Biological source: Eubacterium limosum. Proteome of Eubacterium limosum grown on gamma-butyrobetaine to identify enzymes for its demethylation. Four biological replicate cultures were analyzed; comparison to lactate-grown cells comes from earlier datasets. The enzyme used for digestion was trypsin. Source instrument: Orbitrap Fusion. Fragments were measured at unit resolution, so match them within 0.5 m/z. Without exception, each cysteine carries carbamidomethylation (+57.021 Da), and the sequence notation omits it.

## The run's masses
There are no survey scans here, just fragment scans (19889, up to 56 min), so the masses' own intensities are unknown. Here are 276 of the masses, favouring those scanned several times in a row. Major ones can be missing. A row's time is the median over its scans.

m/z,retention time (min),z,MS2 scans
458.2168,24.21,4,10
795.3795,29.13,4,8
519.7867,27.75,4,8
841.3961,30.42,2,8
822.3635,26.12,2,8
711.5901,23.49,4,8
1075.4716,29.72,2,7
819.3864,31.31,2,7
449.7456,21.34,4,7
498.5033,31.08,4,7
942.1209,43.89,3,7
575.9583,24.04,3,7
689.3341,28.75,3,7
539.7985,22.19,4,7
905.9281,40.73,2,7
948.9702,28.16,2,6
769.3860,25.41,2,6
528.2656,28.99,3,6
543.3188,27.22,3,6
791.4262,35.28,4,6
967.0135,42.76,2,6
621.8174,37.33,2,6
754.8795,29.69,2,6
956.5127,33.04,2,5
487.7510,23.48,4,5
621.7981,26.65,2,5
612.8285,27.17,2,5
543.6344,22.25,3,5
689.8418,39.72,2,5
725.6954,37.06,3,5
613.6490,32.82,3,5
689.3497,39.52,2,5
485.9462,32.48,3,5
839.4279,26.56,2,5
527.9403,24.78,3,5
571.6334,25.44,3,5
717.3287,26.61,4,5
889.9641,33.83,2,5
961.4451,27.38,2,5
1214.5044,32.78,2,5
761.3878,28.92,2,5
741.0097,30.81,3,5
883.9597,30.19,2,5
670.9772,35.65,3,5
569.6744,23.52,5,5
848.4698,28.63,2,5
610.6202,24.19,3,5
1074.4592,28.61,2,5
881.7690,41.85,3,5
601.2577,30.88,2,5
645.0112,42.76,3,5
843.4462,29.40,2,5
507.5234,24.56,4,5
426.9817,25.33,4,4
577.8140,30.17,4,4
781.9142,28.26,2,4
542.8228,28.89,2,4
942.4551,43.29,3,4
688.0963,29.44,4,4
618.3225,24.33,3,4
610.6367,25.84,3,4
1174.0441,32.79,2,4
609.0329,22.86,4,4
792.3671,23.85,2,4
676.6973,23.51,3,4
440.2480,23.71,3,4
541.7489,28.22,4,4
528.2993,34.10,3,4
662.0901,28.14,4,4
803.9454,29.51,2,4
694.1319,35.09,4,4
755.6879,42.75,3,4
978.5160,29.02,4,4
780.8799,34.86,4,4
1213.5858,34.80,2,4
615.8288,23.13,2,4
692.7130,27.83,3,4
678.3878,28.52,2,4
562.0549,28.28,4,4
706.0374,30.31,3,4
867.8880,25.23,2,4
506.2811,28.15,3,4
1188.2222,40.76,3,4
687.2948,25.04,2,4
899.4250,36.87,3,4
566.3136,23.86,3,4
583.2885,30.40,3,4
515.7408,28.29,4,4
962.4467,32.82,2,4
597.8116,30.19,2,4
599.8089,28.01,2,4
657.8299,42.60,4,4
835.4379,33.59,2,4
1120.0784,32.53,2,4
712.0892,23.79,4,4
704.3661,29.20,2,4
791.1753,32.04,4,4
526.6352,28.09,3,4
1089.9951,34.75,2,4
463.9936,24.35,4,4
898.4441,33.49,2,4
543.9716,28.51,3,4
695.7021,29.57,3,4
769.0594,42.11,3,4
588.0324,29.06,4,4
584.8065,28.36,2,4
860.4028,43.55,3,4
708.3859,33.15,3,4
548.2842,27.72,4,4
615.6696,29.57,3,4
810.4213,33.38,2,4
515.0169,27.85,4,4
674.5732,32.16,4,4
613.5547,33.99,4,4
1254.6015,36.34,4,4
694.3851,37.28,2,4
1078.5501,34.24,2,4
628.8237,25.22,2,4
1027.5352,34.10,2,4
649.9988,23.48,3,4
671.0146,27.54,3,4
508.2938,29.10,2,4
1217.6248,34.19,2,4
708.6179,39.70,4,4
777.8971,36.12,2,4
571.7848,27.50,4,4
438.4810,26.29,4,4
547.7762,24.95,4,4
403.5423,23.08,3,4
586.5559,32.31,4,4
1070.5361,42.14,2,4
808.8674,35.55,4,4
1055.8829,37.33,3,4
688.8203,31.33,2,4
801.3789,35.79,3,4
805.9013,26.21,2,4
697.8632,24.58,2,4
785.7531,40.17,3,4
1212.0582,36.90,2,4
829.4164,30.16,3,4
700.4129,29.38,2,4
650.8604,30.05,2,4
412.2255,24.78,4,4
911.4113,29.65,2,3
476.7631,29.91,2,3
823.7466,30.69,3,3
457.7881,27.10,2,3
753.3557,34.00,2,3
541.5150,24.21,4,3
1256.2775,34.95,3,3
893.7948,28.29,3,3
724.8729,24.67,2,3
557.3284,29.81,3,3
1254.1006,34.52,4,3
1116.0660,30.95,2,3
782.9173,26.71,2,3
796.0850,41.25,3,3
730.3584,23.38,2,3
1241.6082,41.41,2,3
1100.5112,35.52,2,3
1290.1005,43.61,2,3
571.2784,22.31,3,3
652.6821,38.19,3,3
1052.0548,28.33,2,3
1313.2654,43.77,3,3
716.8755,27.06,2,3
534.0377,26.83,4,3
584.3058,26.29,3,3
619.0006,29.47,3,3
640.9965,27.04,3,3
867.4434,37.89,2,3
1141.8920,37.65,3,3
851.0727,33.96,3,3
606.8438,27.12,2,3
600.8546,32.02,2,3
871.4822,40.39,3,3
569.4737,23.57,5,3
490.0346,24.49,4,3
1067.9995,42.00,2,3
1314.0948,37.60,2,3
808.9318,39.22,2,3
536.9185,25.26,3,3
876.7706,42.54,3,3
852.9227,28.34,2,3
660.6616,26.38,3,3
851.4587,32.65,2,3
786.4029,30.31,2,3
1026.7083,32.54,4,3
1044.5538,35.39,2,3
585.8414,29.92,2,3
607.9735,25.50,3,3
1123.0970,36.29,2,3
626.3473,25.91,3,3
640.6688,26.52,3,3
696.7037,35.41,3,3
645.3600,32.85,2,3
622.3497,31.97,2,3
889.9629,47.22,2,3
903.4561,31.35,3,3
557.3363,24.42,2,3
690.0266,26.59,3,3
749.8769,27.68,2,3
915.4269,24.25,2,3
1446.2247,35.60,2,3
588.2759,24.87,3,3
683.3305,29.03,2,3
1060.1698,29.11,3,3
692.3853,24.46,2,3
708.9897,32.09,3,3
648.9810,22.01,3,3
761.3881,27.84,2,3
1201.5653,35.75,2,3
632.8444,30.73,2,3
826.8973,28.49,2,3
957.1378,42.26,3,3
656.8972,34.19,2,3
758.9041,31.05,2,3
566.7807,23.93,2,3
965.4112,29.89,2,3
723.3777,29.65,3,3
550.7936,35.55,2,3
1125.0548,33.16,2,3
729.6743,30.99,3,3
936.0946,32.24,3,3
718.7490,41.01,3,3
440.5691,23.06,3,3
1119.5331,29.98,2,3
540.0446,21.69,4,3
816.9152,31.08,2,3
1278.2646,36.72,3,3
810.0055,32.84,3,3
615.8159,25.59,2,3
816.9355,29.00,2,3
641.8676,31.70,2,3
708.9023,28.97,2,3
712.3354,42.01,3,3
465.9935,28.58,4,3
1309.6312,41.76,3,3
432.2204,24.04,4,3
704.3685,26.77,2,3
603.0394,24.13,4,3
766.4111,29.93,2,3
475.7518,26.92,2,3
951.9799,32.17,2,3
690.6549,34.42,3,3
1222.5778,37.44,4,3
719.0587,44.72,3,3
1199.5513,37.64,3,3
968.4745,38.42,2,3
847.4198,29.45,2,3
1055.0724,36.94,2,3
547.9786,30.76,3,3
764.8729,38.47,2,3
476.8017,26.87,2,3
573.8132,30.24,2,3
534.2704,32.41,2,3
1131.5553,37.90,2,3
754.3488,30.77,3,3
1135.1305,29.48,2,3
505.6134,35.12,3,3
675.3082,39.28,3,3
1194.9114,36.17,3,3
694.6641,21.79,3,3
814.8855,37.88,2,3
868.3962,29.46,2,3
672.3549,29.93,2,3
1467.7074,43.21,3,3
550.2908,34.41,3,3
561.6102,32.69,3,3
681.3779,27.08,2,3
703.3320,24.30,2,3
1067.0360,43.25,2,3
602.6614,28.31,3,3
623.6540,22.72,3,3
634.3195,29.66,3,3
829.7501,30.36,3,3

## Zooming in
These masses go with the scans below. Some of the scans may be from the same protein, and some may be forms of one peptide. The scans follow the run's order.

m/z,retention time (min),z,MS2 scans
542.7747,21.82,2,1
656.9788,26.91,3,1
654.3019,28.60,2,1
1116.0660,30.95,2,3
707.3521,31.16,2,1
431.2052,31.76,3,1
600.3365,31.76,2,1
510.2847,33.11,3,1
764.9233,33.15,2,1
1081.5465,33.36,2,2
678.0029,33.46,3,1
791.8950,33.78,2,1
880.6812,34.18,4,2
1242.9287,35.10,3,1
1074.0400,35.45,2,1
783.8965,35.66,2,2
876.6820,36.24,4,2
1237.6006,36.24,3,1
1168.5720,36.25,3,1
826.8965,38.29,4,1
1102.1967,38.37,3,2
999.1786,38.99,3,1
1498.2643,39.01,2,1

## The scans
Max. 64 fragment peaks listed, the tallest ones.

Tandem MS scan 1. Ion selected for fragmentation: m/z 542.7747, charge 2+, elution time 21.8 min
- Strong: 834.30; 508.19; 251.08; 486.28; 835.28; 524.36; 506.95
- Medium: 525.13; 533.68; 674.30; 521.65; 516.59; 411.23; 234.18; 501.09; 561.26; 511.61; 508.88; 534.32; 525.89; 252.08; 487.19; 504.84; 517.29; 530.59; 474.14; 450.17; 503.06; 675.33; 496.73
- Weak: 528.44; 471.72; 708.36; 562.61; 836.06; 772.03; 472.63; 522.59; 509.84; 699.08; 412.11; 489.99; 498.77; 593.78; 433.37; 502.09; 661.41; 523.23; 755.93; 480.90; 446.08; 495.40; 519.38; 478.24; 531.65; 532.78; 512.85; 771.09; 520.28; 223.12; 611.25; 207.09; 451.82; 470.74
Likeliest peptide: IHCISPAMR
Probability correct: 99%
Source protein: Carbon monoxide dehydrogenase (acsE, A0A0U3EME7)
Ion assignments: 223.12 [a2]; 251.08 [b2]; 411.23 [b3]; 412.11 [b3 iso1]; 474.14 [y4]; 486.28 [y8++]; 524.36 [b4]; 533.68 [prec-H2O++]; 561.26 [y5]; 611.25 [b5]; 674.30 [y6]; 675.33 [y6 iso1]; 708.36 [b6]; 834.30 [y7]; 835.28 [y7 iso1]

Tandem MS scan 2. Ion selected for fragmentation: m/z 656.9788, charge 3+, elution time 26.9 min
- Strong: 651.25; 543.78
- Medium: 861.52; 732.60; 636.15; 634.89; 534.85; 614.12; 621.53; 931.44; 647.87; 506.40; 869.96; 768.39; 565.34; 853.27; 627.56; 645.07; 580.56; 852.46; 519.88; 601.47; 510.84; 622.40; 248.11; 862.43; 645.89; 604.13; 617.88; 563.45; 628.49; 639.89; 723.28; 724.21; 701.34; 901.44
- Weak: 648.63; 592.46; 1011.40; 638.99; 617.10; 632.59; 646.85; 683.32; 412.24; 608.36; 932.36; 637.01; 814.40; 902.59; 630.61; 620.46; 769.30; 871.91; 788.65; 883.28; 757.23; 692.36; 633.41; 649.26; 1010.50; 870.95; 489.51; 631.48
Likeliest peptide: ETGGLKDTVHYFDEETK
Probability correct: 99%
Source protein: Glycogen synthase (glgA, A0AAC9QTK7)
Ion assignments: 248.11 [y2]; 506.40 [y4]; 510.84 [b10-H2O++]; 519.88 [b10++]; 534.85 [y8++]; 580.56 [y15+++]; 601.47 [b11++]; 614.12 [y16+++]; 621.53 [y5]; 634.89 [y10++]; 651.25 [prec-H2O+++]; 692.36 [y11++]; 701.34 [b7]; 732.60 [b13++]; 768.39 [y6]; 769.30 [y6 iso1]; 852.46 [b15-H2O++]; 869.96 [y15++]; 901.44 [b9]; 902.59 [b9 iso1]; 931.44 [y7]; 932.36 [y7 iso1]

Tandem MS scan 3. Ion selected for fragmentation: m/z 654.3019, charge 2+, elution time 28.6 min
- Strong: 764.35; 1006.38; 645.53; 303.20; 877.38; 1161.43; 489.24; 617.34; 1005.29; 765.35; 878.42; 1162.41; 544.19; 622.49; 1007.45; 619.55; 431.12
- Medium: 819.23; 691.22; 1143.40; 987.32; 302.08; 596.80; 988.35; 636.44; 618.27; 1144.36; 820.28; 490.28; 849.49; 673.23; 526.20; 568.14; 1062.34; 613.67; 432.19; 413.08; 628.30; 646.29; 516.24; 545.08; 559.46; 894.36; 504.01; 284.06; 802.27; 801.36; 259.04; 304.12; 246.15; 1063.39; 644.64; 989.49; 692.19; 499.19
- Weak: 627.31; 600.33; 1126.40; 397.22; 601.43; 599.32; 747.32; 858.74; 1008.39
Likeliest peptide: DGEELM[+15.9949]QWGVK
Probability correct: 99%
Source protein: Carbon monoxide dehydrogenase (acsE, A0A0U3EME7)
Ion assignments: 246.15 [y2]; 284.06 [b3-H2O]; 302.08 [b3]; 303.20 [y3]; 413.08 [b4-H2O]; 431.12 [b4]; 432.19 [b4 iso1]; 489.24 [y4]; 490.28 [y4 iso1]; 516.24 [a5]; 526.20 [b5-H2O]; 544.19 [b5]; 545.08 [b5 iso1]; 596.80 [y10++]; 599.32 [y5-H2O]; 600.33 [y5-NH3]; 617.34 [y5]; 618.27 [y5 iso1]; 645.53 [prec-H2O++]; 673.23 [b6-H2O]; 691.22 [b6]; 692.19 [b6 iso1]; 747.32 [y6-NH3]; 764.35 [y6]; 765.35 [y6 iso1]; 801.36 [b7-H2O]; 802.27 [b7-NH3]; 819.23 [b7]; 820.28 [b7 iso1]; 877.38 [y7]; 878.42 [y7 iso1]; 987.32 [b8-H2O]; 1005.29 [b8]; 1006.38 [y8]; 1007.45 [y8 iso1]; 1062.34 [b9]; 1063.39 [b9 iso1]; 1143.40 [b10-H2O]; 1144.36 [b10-H2O iso1]; 1161.43 [b10]; 1162.41 [b10 iso1]

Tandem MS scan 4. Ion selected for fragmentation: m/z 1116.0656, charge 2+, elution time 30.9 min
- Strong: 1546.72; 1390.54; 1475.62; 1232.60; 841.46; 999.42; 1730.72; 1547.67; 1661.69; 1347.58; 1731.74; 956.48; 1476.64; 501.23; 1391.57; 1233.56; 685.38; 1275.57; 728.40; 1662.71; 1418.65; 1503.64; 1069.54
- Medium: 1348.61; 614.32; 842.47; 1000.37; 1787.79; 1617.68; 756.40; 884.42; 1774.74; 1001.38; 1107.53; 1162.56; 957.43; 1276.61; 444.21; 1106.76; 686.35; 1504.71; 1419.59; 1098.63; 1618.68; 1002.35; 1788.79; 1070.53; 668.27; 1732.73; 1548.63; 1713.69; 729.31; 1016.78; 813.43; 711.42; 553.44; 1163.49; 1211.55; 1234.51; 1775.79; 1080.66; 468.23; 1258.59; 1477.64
Likeliest peptide: AKEQLDAGADYLDLNIGPAEK
Probability correct: 99%
Source protein: Carbon monoxide dehydrogenase (acsE, A0A0U3EME7)
Ion assignments: 444.21 [y4]; 501.23 [y5]; 553.44 [b5-NH3]; 614.32 [y6]; 668.27 [b6-NH3]; 685.38 [b6]; 686.35 [b6 iso1]; 711.42 [y7-NH3]; 728.40 [y7]; 729.31 [y7 iso1]; 756.40 [b7]; 813.43 [b8]; 841.46 [y8]; 842.47 [y8 iso1]; 884.42 [b9]; 956.48 [y9]; 957.43 [y9 iso1]; 999.42 [b10]; 1000.37 [b10 iso1]; 1016.78 [y19++]; 1069.54 [y10]; 1070.53 [y10 iso1]; 1080.66 [y20++]; 1162.56 [b11]; 1163.49 [b11 iso1]; 1232.60 [y11]; 1233.56 [y11 iso1]; 1258.59 [b12-NH3]; 1275.57 [b12]; 1276.61 [b12 iso1]; 1347.58 [y12]; 1348.61 [y12 iso1]; 1390.54 [b13]; 1391.57 [b13 iso1]; 1418.65 [y13]; 1419.59 [y13 iso1]; 1475.62 [y14]; 1476.64 [y14 iso1]; 1503.64 [b14]; 1504.71 [b14 iso1]; 1546.72 [y15]; 1547.67 [y15 iso1]; 1617.68 [b15]; 1618.68 [b15 iso1]; 1661.69 [y16]; 1662.71 [y16 iso1]; 1713.69 [b16-NH3]; 1730.72 [b16]; 1731.74 [b16 iso1]; 1774.74 [y17]; 1775.79 [y17 iso1]; 1787.79 [b17]; 1788.79 [b17 iso1]

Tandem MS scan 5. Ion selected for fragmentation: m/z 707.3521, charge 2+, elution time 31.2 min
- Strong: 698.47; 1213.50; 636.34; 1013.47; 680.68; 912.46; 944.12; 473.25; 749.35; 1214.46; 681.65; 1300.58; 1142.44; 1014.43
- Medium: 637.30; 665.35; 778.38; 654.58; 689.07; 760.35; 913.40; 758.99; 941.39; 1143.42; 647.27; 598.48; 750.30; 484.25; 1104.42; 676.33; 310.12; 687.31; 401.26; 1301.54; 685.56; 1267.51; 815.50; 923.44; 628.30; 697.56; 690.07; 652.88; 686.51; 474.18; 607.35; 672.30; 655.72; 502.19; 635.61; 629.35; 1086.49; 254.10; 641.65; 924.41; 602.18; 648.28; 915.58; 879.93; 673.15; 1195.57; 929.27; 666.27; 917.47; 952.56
Likeliest peptide: ISAETYLYYYK
Probability correct: 99%
Source protein: Glycogen synthase (glgA, A0AAC9QTK7)
Ion assignments: 254.10 [b3-H2O]; 310.12 [y2]; 401.26 [b4]; 473.25 [y3]; 474.18 [y3 iso1]; 484.25 [b5-H2O]; 502.19 [b5]; 607.35 [y9++]; 636.34 [y4]; 637.30 [y4 iso1]; 647.27 [b6-H2O]; 665.35 [b6]; 666.27 [b6 iso1]; 698.47 [prec-H2O++]; 749.35 [y5]; 750.30 [y5 iso1]; 760.35 [b7-H2O]; 778.38 [b7]; 912.46 [y6]; 913.40 [y6 iso1]; 923.44 [b8-H2O]; 941.39 [b8]; 1013.47 [y7]; 1014.43 [y7 iso1]; 1086.49 [b9-H2O]; 1104.42 [b9]; 1142.44 [y8]; 1143.42 [y8 iso1]; 1195.57 [y9-H2O]; 1213.50 [y9]; 1214.46 [y9 iso1]; 1267.51 [b10]; 1300.58 [y10]; 1301.54 [y10 iso1]

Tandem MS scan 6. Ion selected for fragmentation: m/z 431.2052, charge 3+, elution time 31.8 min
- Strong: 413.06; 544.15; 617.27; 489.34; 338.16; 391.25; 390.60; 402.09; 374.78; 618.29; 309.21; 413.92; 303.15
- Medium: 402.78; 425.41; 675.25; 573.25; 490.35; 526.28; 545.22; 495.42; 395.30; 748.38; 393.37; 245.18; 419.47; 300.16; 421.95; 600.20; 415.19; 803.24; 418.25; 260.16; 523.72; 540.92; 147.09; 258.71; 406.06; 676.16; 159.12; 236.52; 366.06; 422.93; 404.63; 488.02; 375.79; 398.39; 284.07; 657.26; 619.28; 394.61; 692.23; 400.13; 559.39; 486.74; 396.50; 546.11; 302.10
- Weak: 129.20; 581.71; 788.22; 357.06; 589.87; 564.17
Relative to scan 3, the neutral mass is about 16.00 Da lighter. Recurring here: scan 3's b3, b5, y3, y4 and y5. Moved by the same mass: that scan's b6 to 675.25, b7 to 803.24, y6 to 748.38.
Likeliest peptide: DGEELMQWGVK
Probability correct: 99%
Source protein: Carbon monoxide dehydrogenase (acsE, A0A0U3EME7)
Ion assignments: 147.09 [y1]; 159.12 [imm W]; 245.18 [y4++]; 284.07 [b3-H2O]; 302.10 [b3]; 303.15 [y3]; 309.21 [y5++]; 338.16 [b6++]; 374.78 [y6++]; 393.37 [b7-H2O++]; 402.09 [b7++]; 413.06 [b4-H2O]; 413.92 [b4-H2O iso1]; 425.41 [prec-H2O+++]; 489.34 [y4]; 490.35 [y4 iso1]; 495.42 [b8++]; 523.72 [b9++]; 544.15 [b5]; 545.22 [b5 iso1]; 573.25 [b10++]; 617.27 [y5]; 618.29 [y5 iso1]; 657.26 [b6-H2O]; 675.25 [b6]; 676.16 [b6 iso1]; 748.38 [y6]; 803.24 [b7]

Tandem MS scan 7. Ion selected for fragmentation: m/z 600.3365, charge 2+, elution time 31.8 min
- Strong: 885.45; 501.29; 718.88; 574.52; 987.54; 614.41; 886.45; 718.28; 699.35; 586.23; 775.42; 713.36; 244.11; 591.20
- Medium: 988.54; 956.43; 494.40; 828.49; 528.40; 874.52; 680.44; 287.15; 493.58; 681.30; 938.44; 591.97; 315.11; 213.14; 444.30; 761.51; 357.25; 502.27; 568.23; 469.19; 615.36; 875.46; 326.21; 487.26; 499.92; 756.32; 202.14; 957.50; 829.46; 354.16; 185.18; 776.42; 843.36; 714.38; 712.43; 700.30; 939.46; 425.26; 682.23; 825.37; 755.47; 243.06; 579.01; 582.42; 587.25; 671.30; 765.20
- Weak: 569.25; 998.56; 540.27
Likeliest peptide: SGGLGDVIGSLPK
Probability correct: 99%
Source protein: Glycogen synthase (glgA, A0AAC9QTK7)
Ion assignments: 202.14 [b3]; 244.11 [y2]; 287.15 [a4]; 315.11 [b4]; 354.16 [b5-H2O]; 357.25 [y3]; 444.30 [y4]; 469.19 [b6-H2O]; 487.26 [b6]; 499.92 [y10++]; 501.29 [y5]; 502.27 [y5 iso1]; 528.40 [y11++]; 568.23 [b7-H2O]; 586.23 [b7]; 587.25 [b7 iso1]; 591.20 [prec-H2O++]; 614.41 [y6]; 615.36 [y6 iso1]; 671.30 [a8]; 699.35 [b8]; 700.30 [b8 iso1]; 713.36 [y7]; 714.38 [y7 iso1]; 756.32 [b9]; 825.37 [b10-H2O]; 828.49 [y8]; 829.46 [y8 iso1]; 843.36 [b10]; 885.45 [y9]; 886.45 [y9 iso1]; 938.44 [b11-H2O]; 939.46 [b11-H2O iso1]; 956.43 [b11]; 957.50 [b11 iso1]; 998.56 [y10]

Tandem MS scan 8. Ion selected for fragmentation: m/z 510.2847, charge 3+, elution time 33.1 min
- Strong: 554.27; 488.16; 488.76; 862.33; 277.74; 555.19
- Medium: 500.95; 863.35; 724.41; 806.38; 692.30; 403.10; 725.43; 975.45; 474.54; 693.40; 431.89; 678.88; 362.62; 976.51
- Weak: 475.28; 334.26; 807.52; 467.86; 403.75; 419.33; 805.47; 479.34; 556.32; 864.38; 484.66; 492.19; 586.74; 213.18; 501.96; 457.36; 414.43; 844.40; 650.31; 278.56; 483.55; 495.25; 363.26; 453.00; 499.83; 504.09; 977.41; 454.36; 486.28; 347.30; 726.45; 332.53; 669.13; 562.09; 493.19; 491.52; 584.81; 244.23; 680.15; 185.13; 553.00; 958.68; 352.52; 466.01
Likeliest peptide: TALQDYLGLPVNPK
Probability correct: 99%
Source protein: Glycogen synthase (glgA, A0AAC9QTK7)
Ion assignments: 277.74 [y5++]; 334.26 [y6++]; 362.62 [y7++]; 403.10 [b7++]; 419.33 [y8++]; 431.89 [b8++]; 457.36 [y4]; 479.34 [b9-H2O++]; 488.16 [b9++]; 500.95 [y9++]; 554.27 [y5]; 555.19 [y5 iso1]; 650.31 [y6-NH3]; 678.88 [y12++]; 692.30 [b6]; 693.40 [b6 iso1]; 724.41 [y7]; 725.43 [y7 iso1]; 805.47 [b7]; 844.40 [b8-H2O]; 862.33 [b8]; 863.35 [b8 iso1]; 975.45 [b9]; 976.51 [b9 iso1]

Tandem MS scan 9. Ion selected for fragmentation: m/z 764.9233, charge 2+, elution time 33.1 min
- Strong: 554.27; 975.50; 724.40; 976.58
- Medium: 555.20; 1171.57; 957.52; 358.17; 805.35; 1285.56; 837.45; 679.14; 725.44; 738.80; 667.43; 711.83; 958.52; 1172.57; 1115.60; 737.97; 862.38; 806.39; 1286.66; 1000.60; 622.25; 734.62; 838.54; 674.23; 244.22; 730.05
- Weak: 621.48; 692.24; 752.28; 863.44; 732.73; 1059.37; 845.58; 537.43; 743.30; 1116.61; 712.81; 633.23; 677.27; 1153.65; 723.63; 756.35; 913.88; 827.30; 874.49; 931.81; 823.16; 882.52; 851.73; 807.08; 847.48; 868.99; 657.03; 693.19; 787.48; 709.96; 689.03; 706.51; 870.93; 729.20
The same neutral mass as scan 8, at another charge and at about the same time. The peaks in common include scan 8's b6, b7, b8, b9, y5, y7 and y12++.
Likeliest peptide: TALQDYLGLPVNPK
Probability correct: 99%
Source protein: Glycogen synthase (glgA, A0AAC9QTK7)
Ion assignments: 244.22 [y2]; 358.17 [y3]; 554.27 [y5]; 555.20 [y5 iso1]; 667.43 [y6]; 674.23 [b6-H2O]; 679.14 [y12++]; 692.24 [b6]; 693.19 [b6 iso1]; 724.40 [y7]; 725.44 [y7 iso1]; 787.48 [b7-H2O]; 805.35 [b7]; 806.39 [b7 iso1]; 837.45 [y8]; 838.54 [y8 iso1]; 862.38 [b8]; 863.44 [b8 iso1]; 957.52 [b9-H2O]; 958.52 [b9-H2O iso1]; 975.50 [b9]; 976.58 [b9 iso1]; 1000.60 [y9]; 1115.60 [y10]; 1116.61 [y10 iso1]; 1153.65 [b11-H2O]; 1171.57 [b11]; 1172.57 [b11 iso1]; 1285.56 [b12]; 1286.66 [b12 iso1]

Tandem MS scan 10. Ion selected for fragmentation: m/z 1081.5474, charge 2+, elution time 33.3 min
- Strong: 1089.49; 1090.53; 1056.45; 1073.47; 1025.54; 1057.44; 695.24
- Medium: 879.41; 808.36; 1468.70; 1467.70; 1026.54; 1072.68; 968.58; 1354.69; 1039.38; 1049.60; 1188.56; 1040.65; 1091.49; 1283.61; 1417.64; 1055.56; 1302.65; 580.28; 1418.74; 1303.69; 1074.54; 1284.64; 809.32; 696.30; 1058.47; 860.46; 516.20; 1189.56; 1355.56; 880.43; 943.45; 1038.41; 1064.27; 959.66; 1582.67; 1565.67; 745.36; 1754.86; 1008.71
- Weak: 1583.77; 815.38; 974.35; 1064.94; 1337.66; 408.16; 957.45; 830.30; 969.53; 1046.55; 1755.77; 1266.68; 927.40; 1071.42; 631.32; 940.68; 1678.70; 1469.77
Likeliest peptide: LLQENFDNVPLALDTANM[+15.9949]K
Probability correct: 99%
Source protein: Carbon monoxide dehydrogenase (acsE, A0A0U3EME7)
Ion assignments: 408.16 [y3]; 580.28 [b5-H2O or y5]; 695.24 [y6]; 696.30 [y6 iso1]; 745.36 [b6]; 808.36 [y7]; 809.32 [y7 iso1]; 860.46 [b7]; 879.41 [y8]; 880.43 [y8 iso1]; 957.45 [b8-NH3]; 968.58 [y17++]; 1055.56 [b9-H2O]; 1056.45 [b9-NH3]; 1057.44 [b9-NH3 iso1]; 1071.42 [y10-H2O]; 1072.68 [prec-H2O++]; 1073.47 [b9]; 1074.54 [b9 iso1]; 1089.49 [y10]; 1090.53 [y10 iso1]; 1188.56 [y11]; 1189.56 [y11 iso1]; 1266.68 [b11-NH3]; 1283.61 [b11]; 1302.65 [y12]; 1303.69 [y12 iso1]; 1337.66 [b12-NH3]; 1354.69 [b12]; 1355.56 [b12 iso1]; 1417.64 [y13]; 1418.74 [y13 iso1]; 1467.70 [b13]; 1468.70 [b13 iso1]; 1565.67 [b14-NH3]; 1582.67 [b14]; 1583.77 [b14 iso1]; 1678.70 [y15]; 1754.86 [b16]; 1755.77 [b16 iso1]

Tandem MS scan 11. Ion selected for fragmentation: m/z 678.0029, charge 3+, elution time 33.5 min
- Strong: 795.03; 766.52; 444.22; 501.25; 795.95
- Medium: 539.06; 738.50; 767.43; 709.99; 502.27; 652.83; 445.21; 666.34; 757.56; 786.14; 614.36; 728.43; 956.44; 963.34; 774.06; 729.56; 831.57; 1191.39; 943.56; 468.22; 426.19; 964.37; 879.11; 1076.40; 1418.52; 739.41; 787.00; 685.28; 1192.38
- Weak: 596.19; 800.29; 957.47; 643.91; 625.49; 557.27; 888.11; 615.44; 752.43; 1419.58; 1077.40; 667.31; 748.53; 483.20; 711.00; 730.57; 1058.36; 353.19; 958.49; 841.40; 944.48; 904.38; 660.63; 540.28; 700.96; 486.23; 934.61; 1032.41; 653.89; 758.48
Compared with scan 4, this peptide measures about 199.13 Da lighter. Shared peaks include that scan's y4, y5, y6, y7, y8 and y9. Moved by the same mass: scan 4's b6 to 486.23 (b4 here), b7 to 557.27 (b5 here), b9 to 685.28 (b7 here), b10 to 800.29 (b8 here), b11 to 963.34 (b9 here).
Likeliest peptide: EQLDAGADYLDLNIGPAEK
Probability correct: 99%
Source protein: Carbon monoxide dehydrogenase (acsE, A0A0U3EME7)
Ion assignments: 353.19 [b3-H2O]; 426.19 [y4-H2O]; 444.22 [y4]; 445.21 [y4 iso1]; 468.22 [b4-H2O]; 483.20 [y5-H2O]; 486.23 [b4]; 501.25 [y5]; 502.27 [y5 iso1]; 539.06 [b10++]; 557.27 [b5]; 614.36 [y6]; 615.44 [y6 iso1]; 643.91 [b12-H2O++]; 652.83 [b12++]; 685.28 [b7]; 709.99 [y13++ or b13++]; 728.43 [y7]; 738.50 [y14++]; 757.56 [b14-H2O++]; 766.52 [b14++]; 774.06 [y15++]; 786.14 [b15-H2O++]; 795.03 [b15++]; 800.29 [b8]; 831.57 [y16++]; 841.40 [y8]; 888.11 [y17++]; 934.61 [b18-H2O++]; 943.56 [b18++]; 956.44 [y9]; 957.47 [y9 iso1]; 963.34 [b9]; 964.37 [b9 iso1]; 1076.40 [b10]; 1077.40 [b10 iso1]; 1191.39 [b11]; 1192.38 [b11 iso1]

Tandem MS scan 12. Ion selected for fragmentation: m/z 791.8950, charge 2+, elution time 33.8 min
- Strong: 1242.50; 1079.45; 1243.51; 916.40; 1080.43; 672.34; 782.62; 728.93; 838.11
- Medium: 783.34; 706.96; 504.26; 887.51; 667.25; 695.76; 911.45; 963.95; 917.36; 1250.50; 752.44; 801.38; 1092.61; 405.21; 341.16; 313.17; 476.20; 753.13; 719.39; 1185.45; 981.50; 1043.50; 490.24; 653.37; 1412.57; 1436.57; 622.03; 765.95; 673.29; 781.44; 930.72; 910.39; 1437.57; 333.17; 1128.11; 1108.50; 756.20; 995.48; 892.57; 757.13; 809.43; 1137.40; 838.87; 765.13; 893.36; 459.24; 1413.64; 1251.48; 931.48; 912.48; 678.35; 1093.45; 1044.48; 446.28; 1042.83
Likeliest peptide: AVGLYYDEPELWK
Probability correct: 99%
Source protein: Glycogen synthase (glgA, A0AAC9QTK7)
Ion assignments: 313.17 [a4]; 333.17 [y2]; 341.16 [b4]; 446.28 [y3]; 476.20 [a5]; 504.26 [b5]; 622.03 [y9++]; 667.25 [b6]; 672.34 [y5]; 673.29 [y5 iso1]; 678.35 [y10++]; 706.96 [y11++]; 782.62 [prec-H2O++]; 801.38 [y6]; 911.45 [b8]; 912.48 [b8 iso1]; 916.40 [y7]; 917.36 [y7 iso1]; 1079.45 [y8]; 1080.43 [y8 iso1]; 1137.40 [b10]; 1242.50 [y9]; 1243.51 [y9 iso1]; 1250.50 [b11]; 1251.48 [b11 iso1]; 1412.57 [y11]; 1413.64 [y11 iso1]; 1436.57 [b12]; 1437.57 [b12 iso1]

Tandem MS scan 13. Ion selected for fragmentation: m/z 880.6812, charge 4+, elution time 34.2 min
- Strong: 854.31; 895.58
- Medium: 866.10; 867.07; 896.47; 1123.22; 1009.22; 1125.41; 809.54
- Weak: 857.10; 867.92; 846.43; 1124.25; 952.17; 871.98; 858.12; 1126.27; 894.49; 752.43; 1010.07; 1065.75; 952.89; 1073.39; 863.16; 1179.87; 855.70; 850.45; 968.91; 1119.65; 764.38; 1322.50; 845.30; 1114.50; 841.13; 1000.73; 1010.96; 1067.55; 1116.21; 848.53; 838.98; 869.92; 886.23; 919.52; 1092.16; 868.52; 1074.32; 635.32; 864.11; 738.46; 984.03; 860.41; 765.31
Likeliest peptide: AKEQLDAGADYLDLNIGPAEKDGEELM[+15.9949]QWGVK
Probability correct: 98%
Source protein: Carbon monoxide dehydrogenase (acsE, A0A0U3EME7)
Ion assignments: 752.43 [b14++]; 857.10 [b16-H2O++]; 866.10 [b16++]; 894.49 [b17++]; 895.58 [y16++]; 952.17 [y17++]; 1009.22 [y18++]; 1065.75 [y19++]; 1123.22 [y20++]

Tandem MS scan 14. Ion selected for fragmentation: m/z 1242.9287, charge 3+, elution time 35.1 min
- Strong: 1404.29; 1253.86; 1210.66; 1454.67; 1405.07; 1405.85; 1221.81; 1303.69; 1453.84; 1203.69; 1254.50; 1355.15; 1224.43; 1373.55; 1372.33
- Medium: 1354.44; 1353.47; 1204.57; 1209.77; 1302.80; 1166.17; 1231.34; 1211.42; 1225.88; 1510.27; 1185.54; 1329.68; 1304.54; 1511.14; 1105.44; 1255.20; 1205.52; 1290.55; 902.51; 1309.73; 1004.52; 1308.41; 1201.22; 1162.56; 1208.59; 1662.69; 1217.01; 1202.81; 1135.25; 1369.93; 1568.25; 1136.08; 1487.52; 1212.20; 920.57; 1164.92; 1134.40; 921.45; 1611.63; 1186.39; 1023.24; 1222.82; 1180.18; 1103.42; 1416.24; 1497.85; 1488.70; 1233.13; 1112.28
Likeliest peptide: GALYTSDLVTTVSPTYAEELKDPYYGEGLDGVM[+15.9949]R
Probability correct: 90%
Source protein: Glycogen synthase (glgA, A0AAC9QTK7)
Ion assignments: 902.51 [b9-H2O]; 920.57 [b9]; 1203.69 [b12-H2O]; 1204.57 [b12-H2O iso1]; 1221.81 [b12]; 1222.82 [b12 iso1]; 1253.86 [y22++]; 1308.41 [b24++]; 1404.29 [y25++]; 1453.84 [y26++]; 1510.27 [y27++]; 1611.63 [y29++]

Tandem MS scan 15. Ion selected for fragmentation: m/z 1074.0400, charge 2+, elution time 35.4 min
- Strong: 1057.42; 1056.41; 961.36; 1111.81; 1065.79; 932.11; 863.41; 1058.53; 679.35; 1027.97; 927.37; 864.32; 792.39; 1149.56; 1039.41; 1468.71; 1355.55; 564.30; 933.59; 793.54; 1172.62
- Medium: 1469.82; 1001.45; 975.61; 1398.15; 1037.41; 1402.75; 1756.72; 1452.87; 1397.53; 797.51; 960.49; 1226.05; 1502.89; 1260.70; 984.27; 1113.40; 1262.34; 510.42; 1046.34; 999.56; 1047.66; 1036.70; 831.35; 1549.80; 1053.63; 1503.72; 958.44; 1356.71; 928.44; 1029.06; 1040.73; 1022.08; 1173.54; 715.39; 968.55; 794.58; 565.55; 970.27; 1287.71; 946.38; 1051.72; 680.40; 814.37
Against scan 10, this peptide measures about 15.01 Da lighter. Shifted by that mass, divided by the ion's charge: scan 10's y12 to 1287.71, y13 to 1402.75, y17++ to 961.36.
Likeliest peptide: LLQENFDN[+0.9840]VPLALDTANMK
Probability correct: 98%
Source protein: Carbon monoxide dehydrogenase (acsE, A0A0U3EME7)
Ion assignments: 564.30 [y5]; 679.35 [y6]; 680.40 [y6 iso1]; 792.39 [y7]; 863.41 [y8]; 958.44 [b8-NH3]; 961.36 [y17++]; 1172.62 [y11]; 1173.54 [y11 iso1]; 1287.71 [y12]; 1355.55 [b12]; 1356.71 [b12 iso1]; 1402.75 [y13]; 1468.71 [b13]; 1469.82 [b13 iso1]; 1549.80 [y14]

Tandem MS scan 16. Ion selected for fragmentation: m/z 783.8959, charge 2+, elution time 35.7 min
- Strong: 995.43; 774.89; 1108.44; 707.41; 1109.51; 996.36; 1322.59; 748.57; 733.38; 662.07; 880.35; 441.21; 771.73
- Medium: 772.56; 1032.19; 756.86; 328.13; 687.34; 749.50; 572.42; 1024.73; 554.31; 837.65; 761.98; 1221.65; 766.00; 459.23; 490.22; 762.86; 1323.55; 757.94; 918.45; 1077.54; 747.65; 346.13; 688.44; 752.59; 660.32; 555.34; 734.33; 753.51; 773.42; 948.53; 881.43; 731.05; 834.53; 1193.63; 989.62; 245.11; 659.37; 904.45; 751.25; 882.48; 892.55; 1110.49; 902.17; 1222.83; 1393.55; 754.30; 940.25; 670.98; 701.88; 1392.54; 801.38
Likeliest peptide: MITIIDFNEDLSR
Probability correct: 99%
Source protein: Glycogen synthase (glgA, A0AAC9QTK7)
Ion assignments: 328.13 [b3-H2O]; 346.13 [b3]; 441.21 [b4-H2O]; 459.23 [b4]; 490.22 [y4]; 554.31 [b5-H2O]; 555.34 [b5-H2O iso1]; 572.42 [b5]; 659.37 [a6]; 662.07 [y11++]; 687.34 [b6]; 688.44 [b6 iso1]; 733.38 [y6]; 734.33 [y6 iso1]; 774.89 [prec-H2O++]; 834.53 [b7]; 880.35 [y7]; 881.43 [y7 iso1]; 948.53 [b8]; 995.43 [y8]; 996.36 [y8 iso1]; 1077.54 [b9]; 1108.44 [y9]; 1109.51 [y9 iso1]; 1221.65 [y10]; 1222.83 [y10 iso1]; 1322.59 [y11]; 1323.55 [y11 iso1]; 1392.54 [b12]; 1393.55 [b12 iso1]

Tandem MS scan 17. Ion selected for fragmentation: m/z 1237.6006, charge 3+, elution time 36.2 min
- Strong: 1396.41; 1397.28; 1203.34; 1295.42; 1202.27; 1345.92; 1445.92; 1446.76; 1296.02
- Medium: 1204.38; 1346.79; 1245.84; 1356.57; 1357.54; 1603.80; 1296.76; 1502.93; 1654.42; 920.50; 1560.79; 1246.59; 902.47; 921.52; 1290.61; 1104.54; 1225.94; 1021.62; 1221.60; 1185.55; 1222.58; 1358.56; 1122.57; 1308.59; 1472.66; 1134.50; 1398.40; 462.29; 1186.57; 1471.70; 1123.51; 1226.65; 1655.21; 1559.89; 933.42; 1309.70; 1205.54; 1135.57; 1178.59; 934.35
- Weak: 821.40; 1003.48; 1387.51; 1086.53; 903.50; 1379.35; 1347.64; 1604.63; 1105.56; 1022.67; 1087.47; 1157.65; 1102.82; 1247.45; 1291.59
Relative to scan 14, this peptide measures about 15.98 Da lighter. Shared peaks include scan 14's b9 and b12. Moved by the same mass, divided by the ion's charge: scan 14's y22++ to 1245.84, y25++ to 1396.41, y26++ to 1445.92.
Likeliest peptide: GALYTSDLVTTVSPTYAEELKDPYYGEGLDGVMR
Probability correct: 90%
Source protein: Glycogen synthase (glgA, A0AAC9QTK7)
Ion assignments: 462.29 [y4]; 821.40 [b8]; 902.47 [b9-H2O]; 903.50 [b9-H2O iso1]; 920.50 [b9]; 933.42 [y9]; 1003.48 [b10-H2O]; 1021.62 [b10 or y18++]; 1104.54 [b11-H2O]; 1105.56 [b11-H2O iso1]; 1122.57 [b11]; 1123.51 [b11 iso1]; 1202.27 [y21++]; 1221.60 [b12]; 1222.58 [b12 iso1]; 1226.65 [b23++]; 1245.84 [y22++]; 1290.61 [b13-H2O]; 1291.59 [b13-H2O iso1]; 1295.42 [y23++]; 1308.59 [b13]; 1309.70 [b13 iso1]; 1345.92 [y24++]; 1356.57 [y12]; 1357.54 [y12 iso1]; 1396.41 [y25++]; 1445.92 [y26++]; 1471.70 [y13]; 1559.89 [y28++]

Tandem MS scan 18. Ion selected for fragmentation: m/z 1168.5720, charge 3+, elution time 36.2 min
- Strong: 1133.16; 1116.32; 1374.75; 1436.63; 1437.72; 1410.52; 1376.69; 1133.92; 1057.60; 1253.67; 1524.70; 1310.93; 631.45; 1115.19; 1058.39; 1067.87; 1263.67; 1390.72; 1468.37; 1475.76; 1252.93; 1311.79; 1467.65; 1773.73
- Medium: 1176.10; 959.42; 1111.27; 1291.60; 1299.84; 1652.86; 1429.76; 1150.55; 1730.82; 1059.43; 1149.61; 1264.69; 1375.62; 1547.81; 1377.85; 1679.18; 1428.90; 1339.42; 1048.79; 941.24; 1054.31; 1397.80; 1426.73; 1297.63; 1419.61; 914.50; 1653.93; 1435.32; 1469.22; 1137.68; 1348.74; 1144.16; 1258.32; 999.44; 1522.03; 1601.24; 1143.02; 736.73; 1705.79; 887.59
Against scan 13, the neutral mass is about 16.00 Da lighter. Moved by the same mass, divided by the ion's charge: that scan's y16++ to 887.59, y19++ to 1057.60, y20++ to 1115.19.
Likeliest peptide: AKEQLDAGADYLDLNIGPAEKDGEELMQWGVK
Probability correct: 90%
Source protein: Carbon monoxide dehydrogenase (acsE, A0A0U3EME7)
Ion assignments: 887.59 [y16++]; 999.44 [b10]; 1057.60 [y19++]; 1067.87 [b29+++]; 1115.19 [y20++]; 1252.93 [y22++]; 1291.60 [y11]; 1310.93 [y23++]; 1374.75 [y25++]; 1390.72 [b13]; 1410.52 [y26++]; 1419.61 [y12]; 1435.32 [b27-H2O++]; 1467.65 [y27++]; 1524.70 [y28++]; 1601.24 [b29++]; 1652.86 [y30++]; 1679.18 [b31++]; 1730.82 [b16]; 1773.73 [y16]

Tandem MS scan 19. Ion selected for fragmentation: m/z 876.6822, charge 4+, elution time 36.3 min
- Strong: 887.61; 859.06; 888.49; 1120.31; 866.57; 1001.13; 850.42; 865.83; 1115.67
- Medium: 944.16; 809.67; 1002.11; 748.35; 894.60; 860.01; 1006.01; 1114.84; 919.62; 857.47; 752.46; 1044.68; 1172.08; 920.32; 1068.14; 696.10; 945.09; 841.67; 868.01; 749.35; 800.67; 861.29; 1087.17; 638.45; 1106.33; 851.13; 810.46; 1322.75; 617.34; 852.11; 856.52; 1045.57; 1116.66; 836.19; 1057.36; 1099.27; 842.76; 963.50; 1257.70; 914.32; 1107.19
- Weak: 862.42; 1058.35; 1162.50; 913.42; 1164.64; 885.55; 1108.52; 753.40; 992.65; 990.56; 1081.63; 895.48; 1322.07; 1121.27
Against scan 13, the neutral mass is about 16.00 Da lighter. The peaks in common include that scan's b14++, b16++ and b17++. Shifted by that mass, divided by the ion's charge: that scan's y16++ to 887.61, y17++ to 944.16, y18++ to 1001.13.
Likeliest peptide: AKEQLDAGADYLDLNIGPAEKDGEELMQWGVK
Probability correct: 99%
Source protein: Carbon monoxide dehydrogenase (acsE, A0A0U3EME7)
Ion assignments: 617.34 [y5]; 696.10 [b13++]; 748.35 [y6]; 749.35 [y6 iso1]; 752.46 [b14++]; 809.67 [b15++]; 859.06 [y15++]; 865.83 [b16++]; 887.61 [y16++]; 894.60 [b17++]; 919.62 [b26+++]; 944.16 [y17++]; 990.56 [y8]; 1001.13 [y18++]; 1006.01 [b28+++]; 1068.14 [b29+++]; 1120.31 [b31+++]; 1162.50 [b11]; 1164.64 [b22++]; 1172.08 [y21++]

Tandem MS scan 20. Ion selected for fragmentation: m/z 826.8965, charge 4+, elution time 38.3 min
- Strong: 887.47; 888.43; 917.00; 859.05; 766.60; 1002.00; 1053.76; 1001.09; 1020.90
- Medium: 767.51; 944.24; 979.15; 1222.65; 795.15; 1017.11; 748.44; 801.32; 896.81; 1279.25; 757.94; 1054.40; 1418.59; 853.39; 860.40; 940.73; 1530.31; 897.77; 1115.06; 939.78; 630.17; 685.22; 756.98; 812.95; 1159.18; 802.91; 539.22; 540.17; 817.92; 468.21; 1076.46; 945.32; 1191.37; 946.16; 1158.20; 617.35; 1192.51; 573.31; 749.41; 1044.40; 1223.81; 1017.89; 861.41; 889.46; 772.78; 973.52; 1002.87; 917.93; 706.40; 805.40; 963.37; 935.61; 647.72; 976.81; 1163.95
Compared with scan 18, the neutral mass is about 199.14 Da lighter. The peaks in common include that scan's y16++ and y20++. Moved by the same mass: that scan's b13 to 1191.37 (b11 here).
Likeliest peptide: EQLDAGADYLDLNIGPAEKDGEELMQWGVK
Probability correct: 99%
Source protein: Carbon monoxide dehydrogenase (acsE, A0A0U3EME7)
Ion assignments: 468.21 [b4-H2O]; 539.22 [b5-H2O]; 617.35 [y5]; 685.22 [b7]; 748.44 [y6]; 749.41 [y6 iso1]; 766.60 [b14++]; 795.15 [b15++]; 859.05 [y15++]; 887.47 [y16++]; 917.00 [y25+++]; 940.73 [y26+++]; 944.24 [y17++]; 963.37 [b9]; 973.52 [y8-NH3]; 979.15 [y27+++]; 1001.09 [y18++]; 1076.46 [b10]; 1115.06 [y20++]; 1158.20 [b22++]; 1191.37 [b11]; 1192.51 [b11 iso1]; 1222.65 [b23++]; 1279.25 [b24++]; 1418.59 [b13]; 1530.31 [b28++]

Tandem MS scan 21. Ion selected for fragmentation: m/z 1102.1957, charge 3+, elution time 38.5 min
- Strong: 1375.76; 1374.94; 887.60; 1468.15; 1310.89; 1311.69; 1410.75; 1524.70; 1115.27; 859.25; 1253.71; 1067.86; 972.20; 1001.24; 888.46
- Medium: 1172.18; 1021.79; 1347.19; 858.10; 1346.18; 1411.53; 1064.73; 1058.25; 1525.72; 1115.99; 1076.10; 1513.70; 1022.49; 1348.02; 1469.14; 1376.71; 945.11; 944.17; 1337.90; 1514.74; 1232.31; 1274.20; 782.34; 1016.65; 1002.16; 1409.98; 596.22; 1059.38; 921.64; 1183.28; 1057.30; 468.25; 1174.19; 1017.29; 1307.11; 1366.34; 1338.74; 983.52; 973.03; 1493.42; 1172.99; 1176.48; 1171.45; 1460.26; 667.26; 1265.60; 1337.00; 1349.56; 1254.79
The same neutral mass as scan 20, at another charge and at about the same time. The peaks in common include scan 20's y15++, y16++, y17++, y18++ and y20++.
Likeliest peptide: EQLDAGADYLDLNIGPAEKDGEELMQWGVK
Probability correct: 90%
Source protein: Carbon monoxide dehydrogenase (acsE, A0A0U3EME7)
Ion assignments: 468.25 [b4-H2O]; 596.22 [b6-H2O or b11++]; 667.26 [b7-H2O]; 782.34 [b8-H2O]; 859.25 [y15++]; 887.60 [y16++]; 944.17 [y17++]; 1001.24 [y18++]; 1016.65 [y28+++]; 1115.27 [y20++]; 1171.45 [y21++]; 1176.48 [y10]; 1310.89 [y23++]; 1337.00 [y24-H2O++]; 1346.18 [y24++]; 1374.94 [y25++]; 1409.98 [y26++]; 1468.15 [y27++]; 1513.70 [b14-H2O]; 1524.70 [y28++]

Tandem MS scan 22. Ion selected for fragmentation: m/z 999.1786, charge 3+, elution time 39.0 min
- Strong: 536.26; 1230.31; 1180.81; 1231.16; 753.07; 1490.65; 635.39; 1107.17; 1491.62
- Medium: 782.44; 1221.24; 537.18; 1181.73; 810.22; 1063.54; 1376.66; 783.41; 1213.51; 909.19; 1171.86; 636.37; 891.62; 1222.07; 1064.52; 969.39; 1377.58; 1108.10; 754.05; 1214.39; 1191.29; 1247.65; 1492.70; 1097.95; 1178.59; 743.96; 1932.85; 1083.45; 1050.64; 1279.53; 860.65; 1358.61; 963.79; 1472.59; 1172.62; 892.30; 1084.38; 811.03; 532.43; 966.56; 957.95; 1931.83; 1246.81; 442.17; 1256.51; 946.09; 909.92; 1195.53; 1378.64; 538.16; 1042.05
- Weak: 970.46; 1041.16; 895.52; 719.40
Likeliest peptide: TVGILN[+0.9840]GIDETVYNPQTDPALFVPYTR as its M+1 isotope
Probability correct: 90%
Source protein: Glycogen synthase (glgA, A0AAC9QTK7)
Ion assignments: 532.43 [y9++]; 536.26 [y4]; 537.18 [y4 iso1]; 635.39 [y5]; 636.37 [y5 iso1]; 743.96 [y13-H2O++]; 753.07 [y13++]; 782.44 [y6]; 783.41 [y6 iso1]; 810.22 [y14++]; 891.62 [y15++]; 895.52 [y7]; 909.19 [b17++]; 1050.64 [b20++]; 1063.54 [y9]; 1064.52 [y9 iso1]; 1097.95 [b21-H2O++]; 1107.17 [b21++]; 1171.86 [b22-H2O++]; 1178.59 [y10]; 1180.81 [b22++]; 1195.53 [b12-H2O]; 1213.51 [b12]; 1214.39 [b12 iso1]; 1221.24 [b23-H2O++]; 1230.31 [b23++]; 1256.51 [y22++]; 1279.53 [y11]; 1358.61 [b13-H2O]; 1376.66 [b13]; 1377.58 [b13 iso1]; 1472.59 [b14-H2O]; 1490.65 [b14]; 1491.62 [b14 iso1]; 1931.83 [b18]; 1932.85 [b18 iso1]

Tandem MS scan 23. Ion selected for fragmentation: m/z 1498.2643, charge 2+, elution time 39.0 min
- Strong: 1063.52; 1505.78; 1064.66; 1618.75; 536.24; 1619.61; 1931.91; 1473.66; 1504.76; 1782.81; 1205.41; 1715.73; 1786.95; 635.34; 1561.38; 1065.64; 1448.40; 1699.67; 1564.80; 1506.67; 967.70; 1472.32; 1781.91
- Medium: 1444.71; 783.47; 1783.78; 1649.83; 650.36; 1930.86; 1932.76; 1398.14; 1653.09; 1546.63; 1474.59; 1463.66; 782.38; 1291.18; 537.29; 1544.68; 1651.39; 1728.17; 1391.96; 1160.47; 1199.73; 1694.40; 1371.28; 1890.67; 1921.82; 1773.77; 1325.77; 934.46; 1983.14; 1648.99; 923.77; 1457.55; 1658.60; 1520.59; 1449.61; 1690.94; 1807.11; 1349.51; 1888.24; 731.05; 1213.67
Likeliest peptide: TVGILN[+0.9840]GIDETVYNPQTDPALFVPYTR as its M+1 isotope
Probability correct: 80%
Not ruled out: TVGILNGIDETVYN[+0.9840]PQTDPALFVPYTR as its M+1 isotope (5%)
Source protein: Glycogen synthase (glgA, A0AAC9QTK7)
Ion assignments under the best match: 536.24 [y4]; 537.29 [y4 iso1]; 635.34 [y5]; 782.38 [y6]; 1063.52 [y9]; 1064.66 [y9 iso1]; 1213.67 [b12]; 1398.14 [y25++]; 1473.66 [b14-NH3]; 1474.59 [b14-NH3 iso1]; 1504.76 [y13]; 1618.75 [y14]; 1619.61 [y14 iso1]; 1715.73 [b16]; 1781.91 [y15]; 1931.91 [b18]; 1932.76 [b18 iso1]

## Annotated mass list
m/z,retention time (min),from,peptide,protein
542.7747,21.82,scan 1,IHCISPAMR,acsE
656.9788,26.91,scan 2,ETGGLKDTVHYFDEETK,glgA
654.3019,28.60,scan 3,DGEELM[+15.9949]QWGVK,acsE
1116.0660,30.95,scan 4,AKEQLDAGADYLDLNIGPAEK,acsE
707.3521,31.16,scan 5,ISAETYLYYYK,glgA
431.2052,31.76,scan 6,DGEELMQWGVK,acsE
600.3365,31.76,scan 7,SGGLGDVIGSLPK,glgA
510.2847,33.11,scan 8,TALQDYLGLPVNPK,glgA
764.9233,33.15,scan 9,TALQDYLGLPVNPK,glgA
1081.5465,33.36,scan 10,LLQENFDNVPLALDTANM[+15.9949]K,acsE
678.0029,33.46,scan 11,EQLDAGADYLDLNIGPAEK,acsE
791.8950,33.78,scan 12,AVGLYYDEPELWK,glgA
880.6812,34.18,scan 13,AKEQLDAGADYLDLNIGPAEKDGEELM[+15.9949]QWGVK,acsE
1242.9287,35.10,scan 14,GALYTSDLVTTVSPTYAEELKDPYYGEGLDGVM[+15.9949]R,glgA
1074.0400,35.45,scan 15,LLQENFDN[+0.9840]VPLALDTANMK,acsE
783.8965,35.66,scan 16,MITIIDFNEDLSR,glgA
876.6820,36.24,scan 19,AKEQLDAGADYLDLNIGPAEKDGEELMQWGVK,acsE
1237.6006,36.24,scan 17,GALYTSDLVTTVSPTYAEELKDPYYGEGLDGVMR,glgA
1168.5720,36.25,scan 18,AKEQLDAGADYLDLNIGPAEKDGEELMQWGVK,acsE
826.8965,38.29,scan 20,EQLDAGADYLDLNIGPAEKDGEELMQWGVK,acsE
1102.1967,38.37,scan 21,EQLDAGADYLDLNIGPAEKDGEELMQWGVK,acsE
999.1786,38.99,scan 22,TVGILN[+0.9840]GIDETVYNPQTDPALFVPYTR as its M+1 isotope,glgA
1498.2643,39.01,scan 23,TVGILN[+0.9840]GIDETVYNPQTDPALFVPYTR as its M+1 isotope (uncertain),glgA

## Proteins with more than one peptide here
- Scans 1, 3, 4, 6, 10, 11, 13, 15, 18, 19, 20 and 21: 7 peptides of Carbon monoxide dehydrogenase (acsE, A0A0U3EME7). These scans cover residues 11-19 and 34-84 of its 261 residues.
- Scans 2, 5, 7, 8, 9, 12, 14, 16, 17, 22 and 23: 8 peptides of Glycogen synthase (glgA, A0AAC9QTK7). These scans cover residues 19-31, 201-234, 240-266, 276-289, 347-359, 395-411, 433-445 and 460-470 of its 477 residues.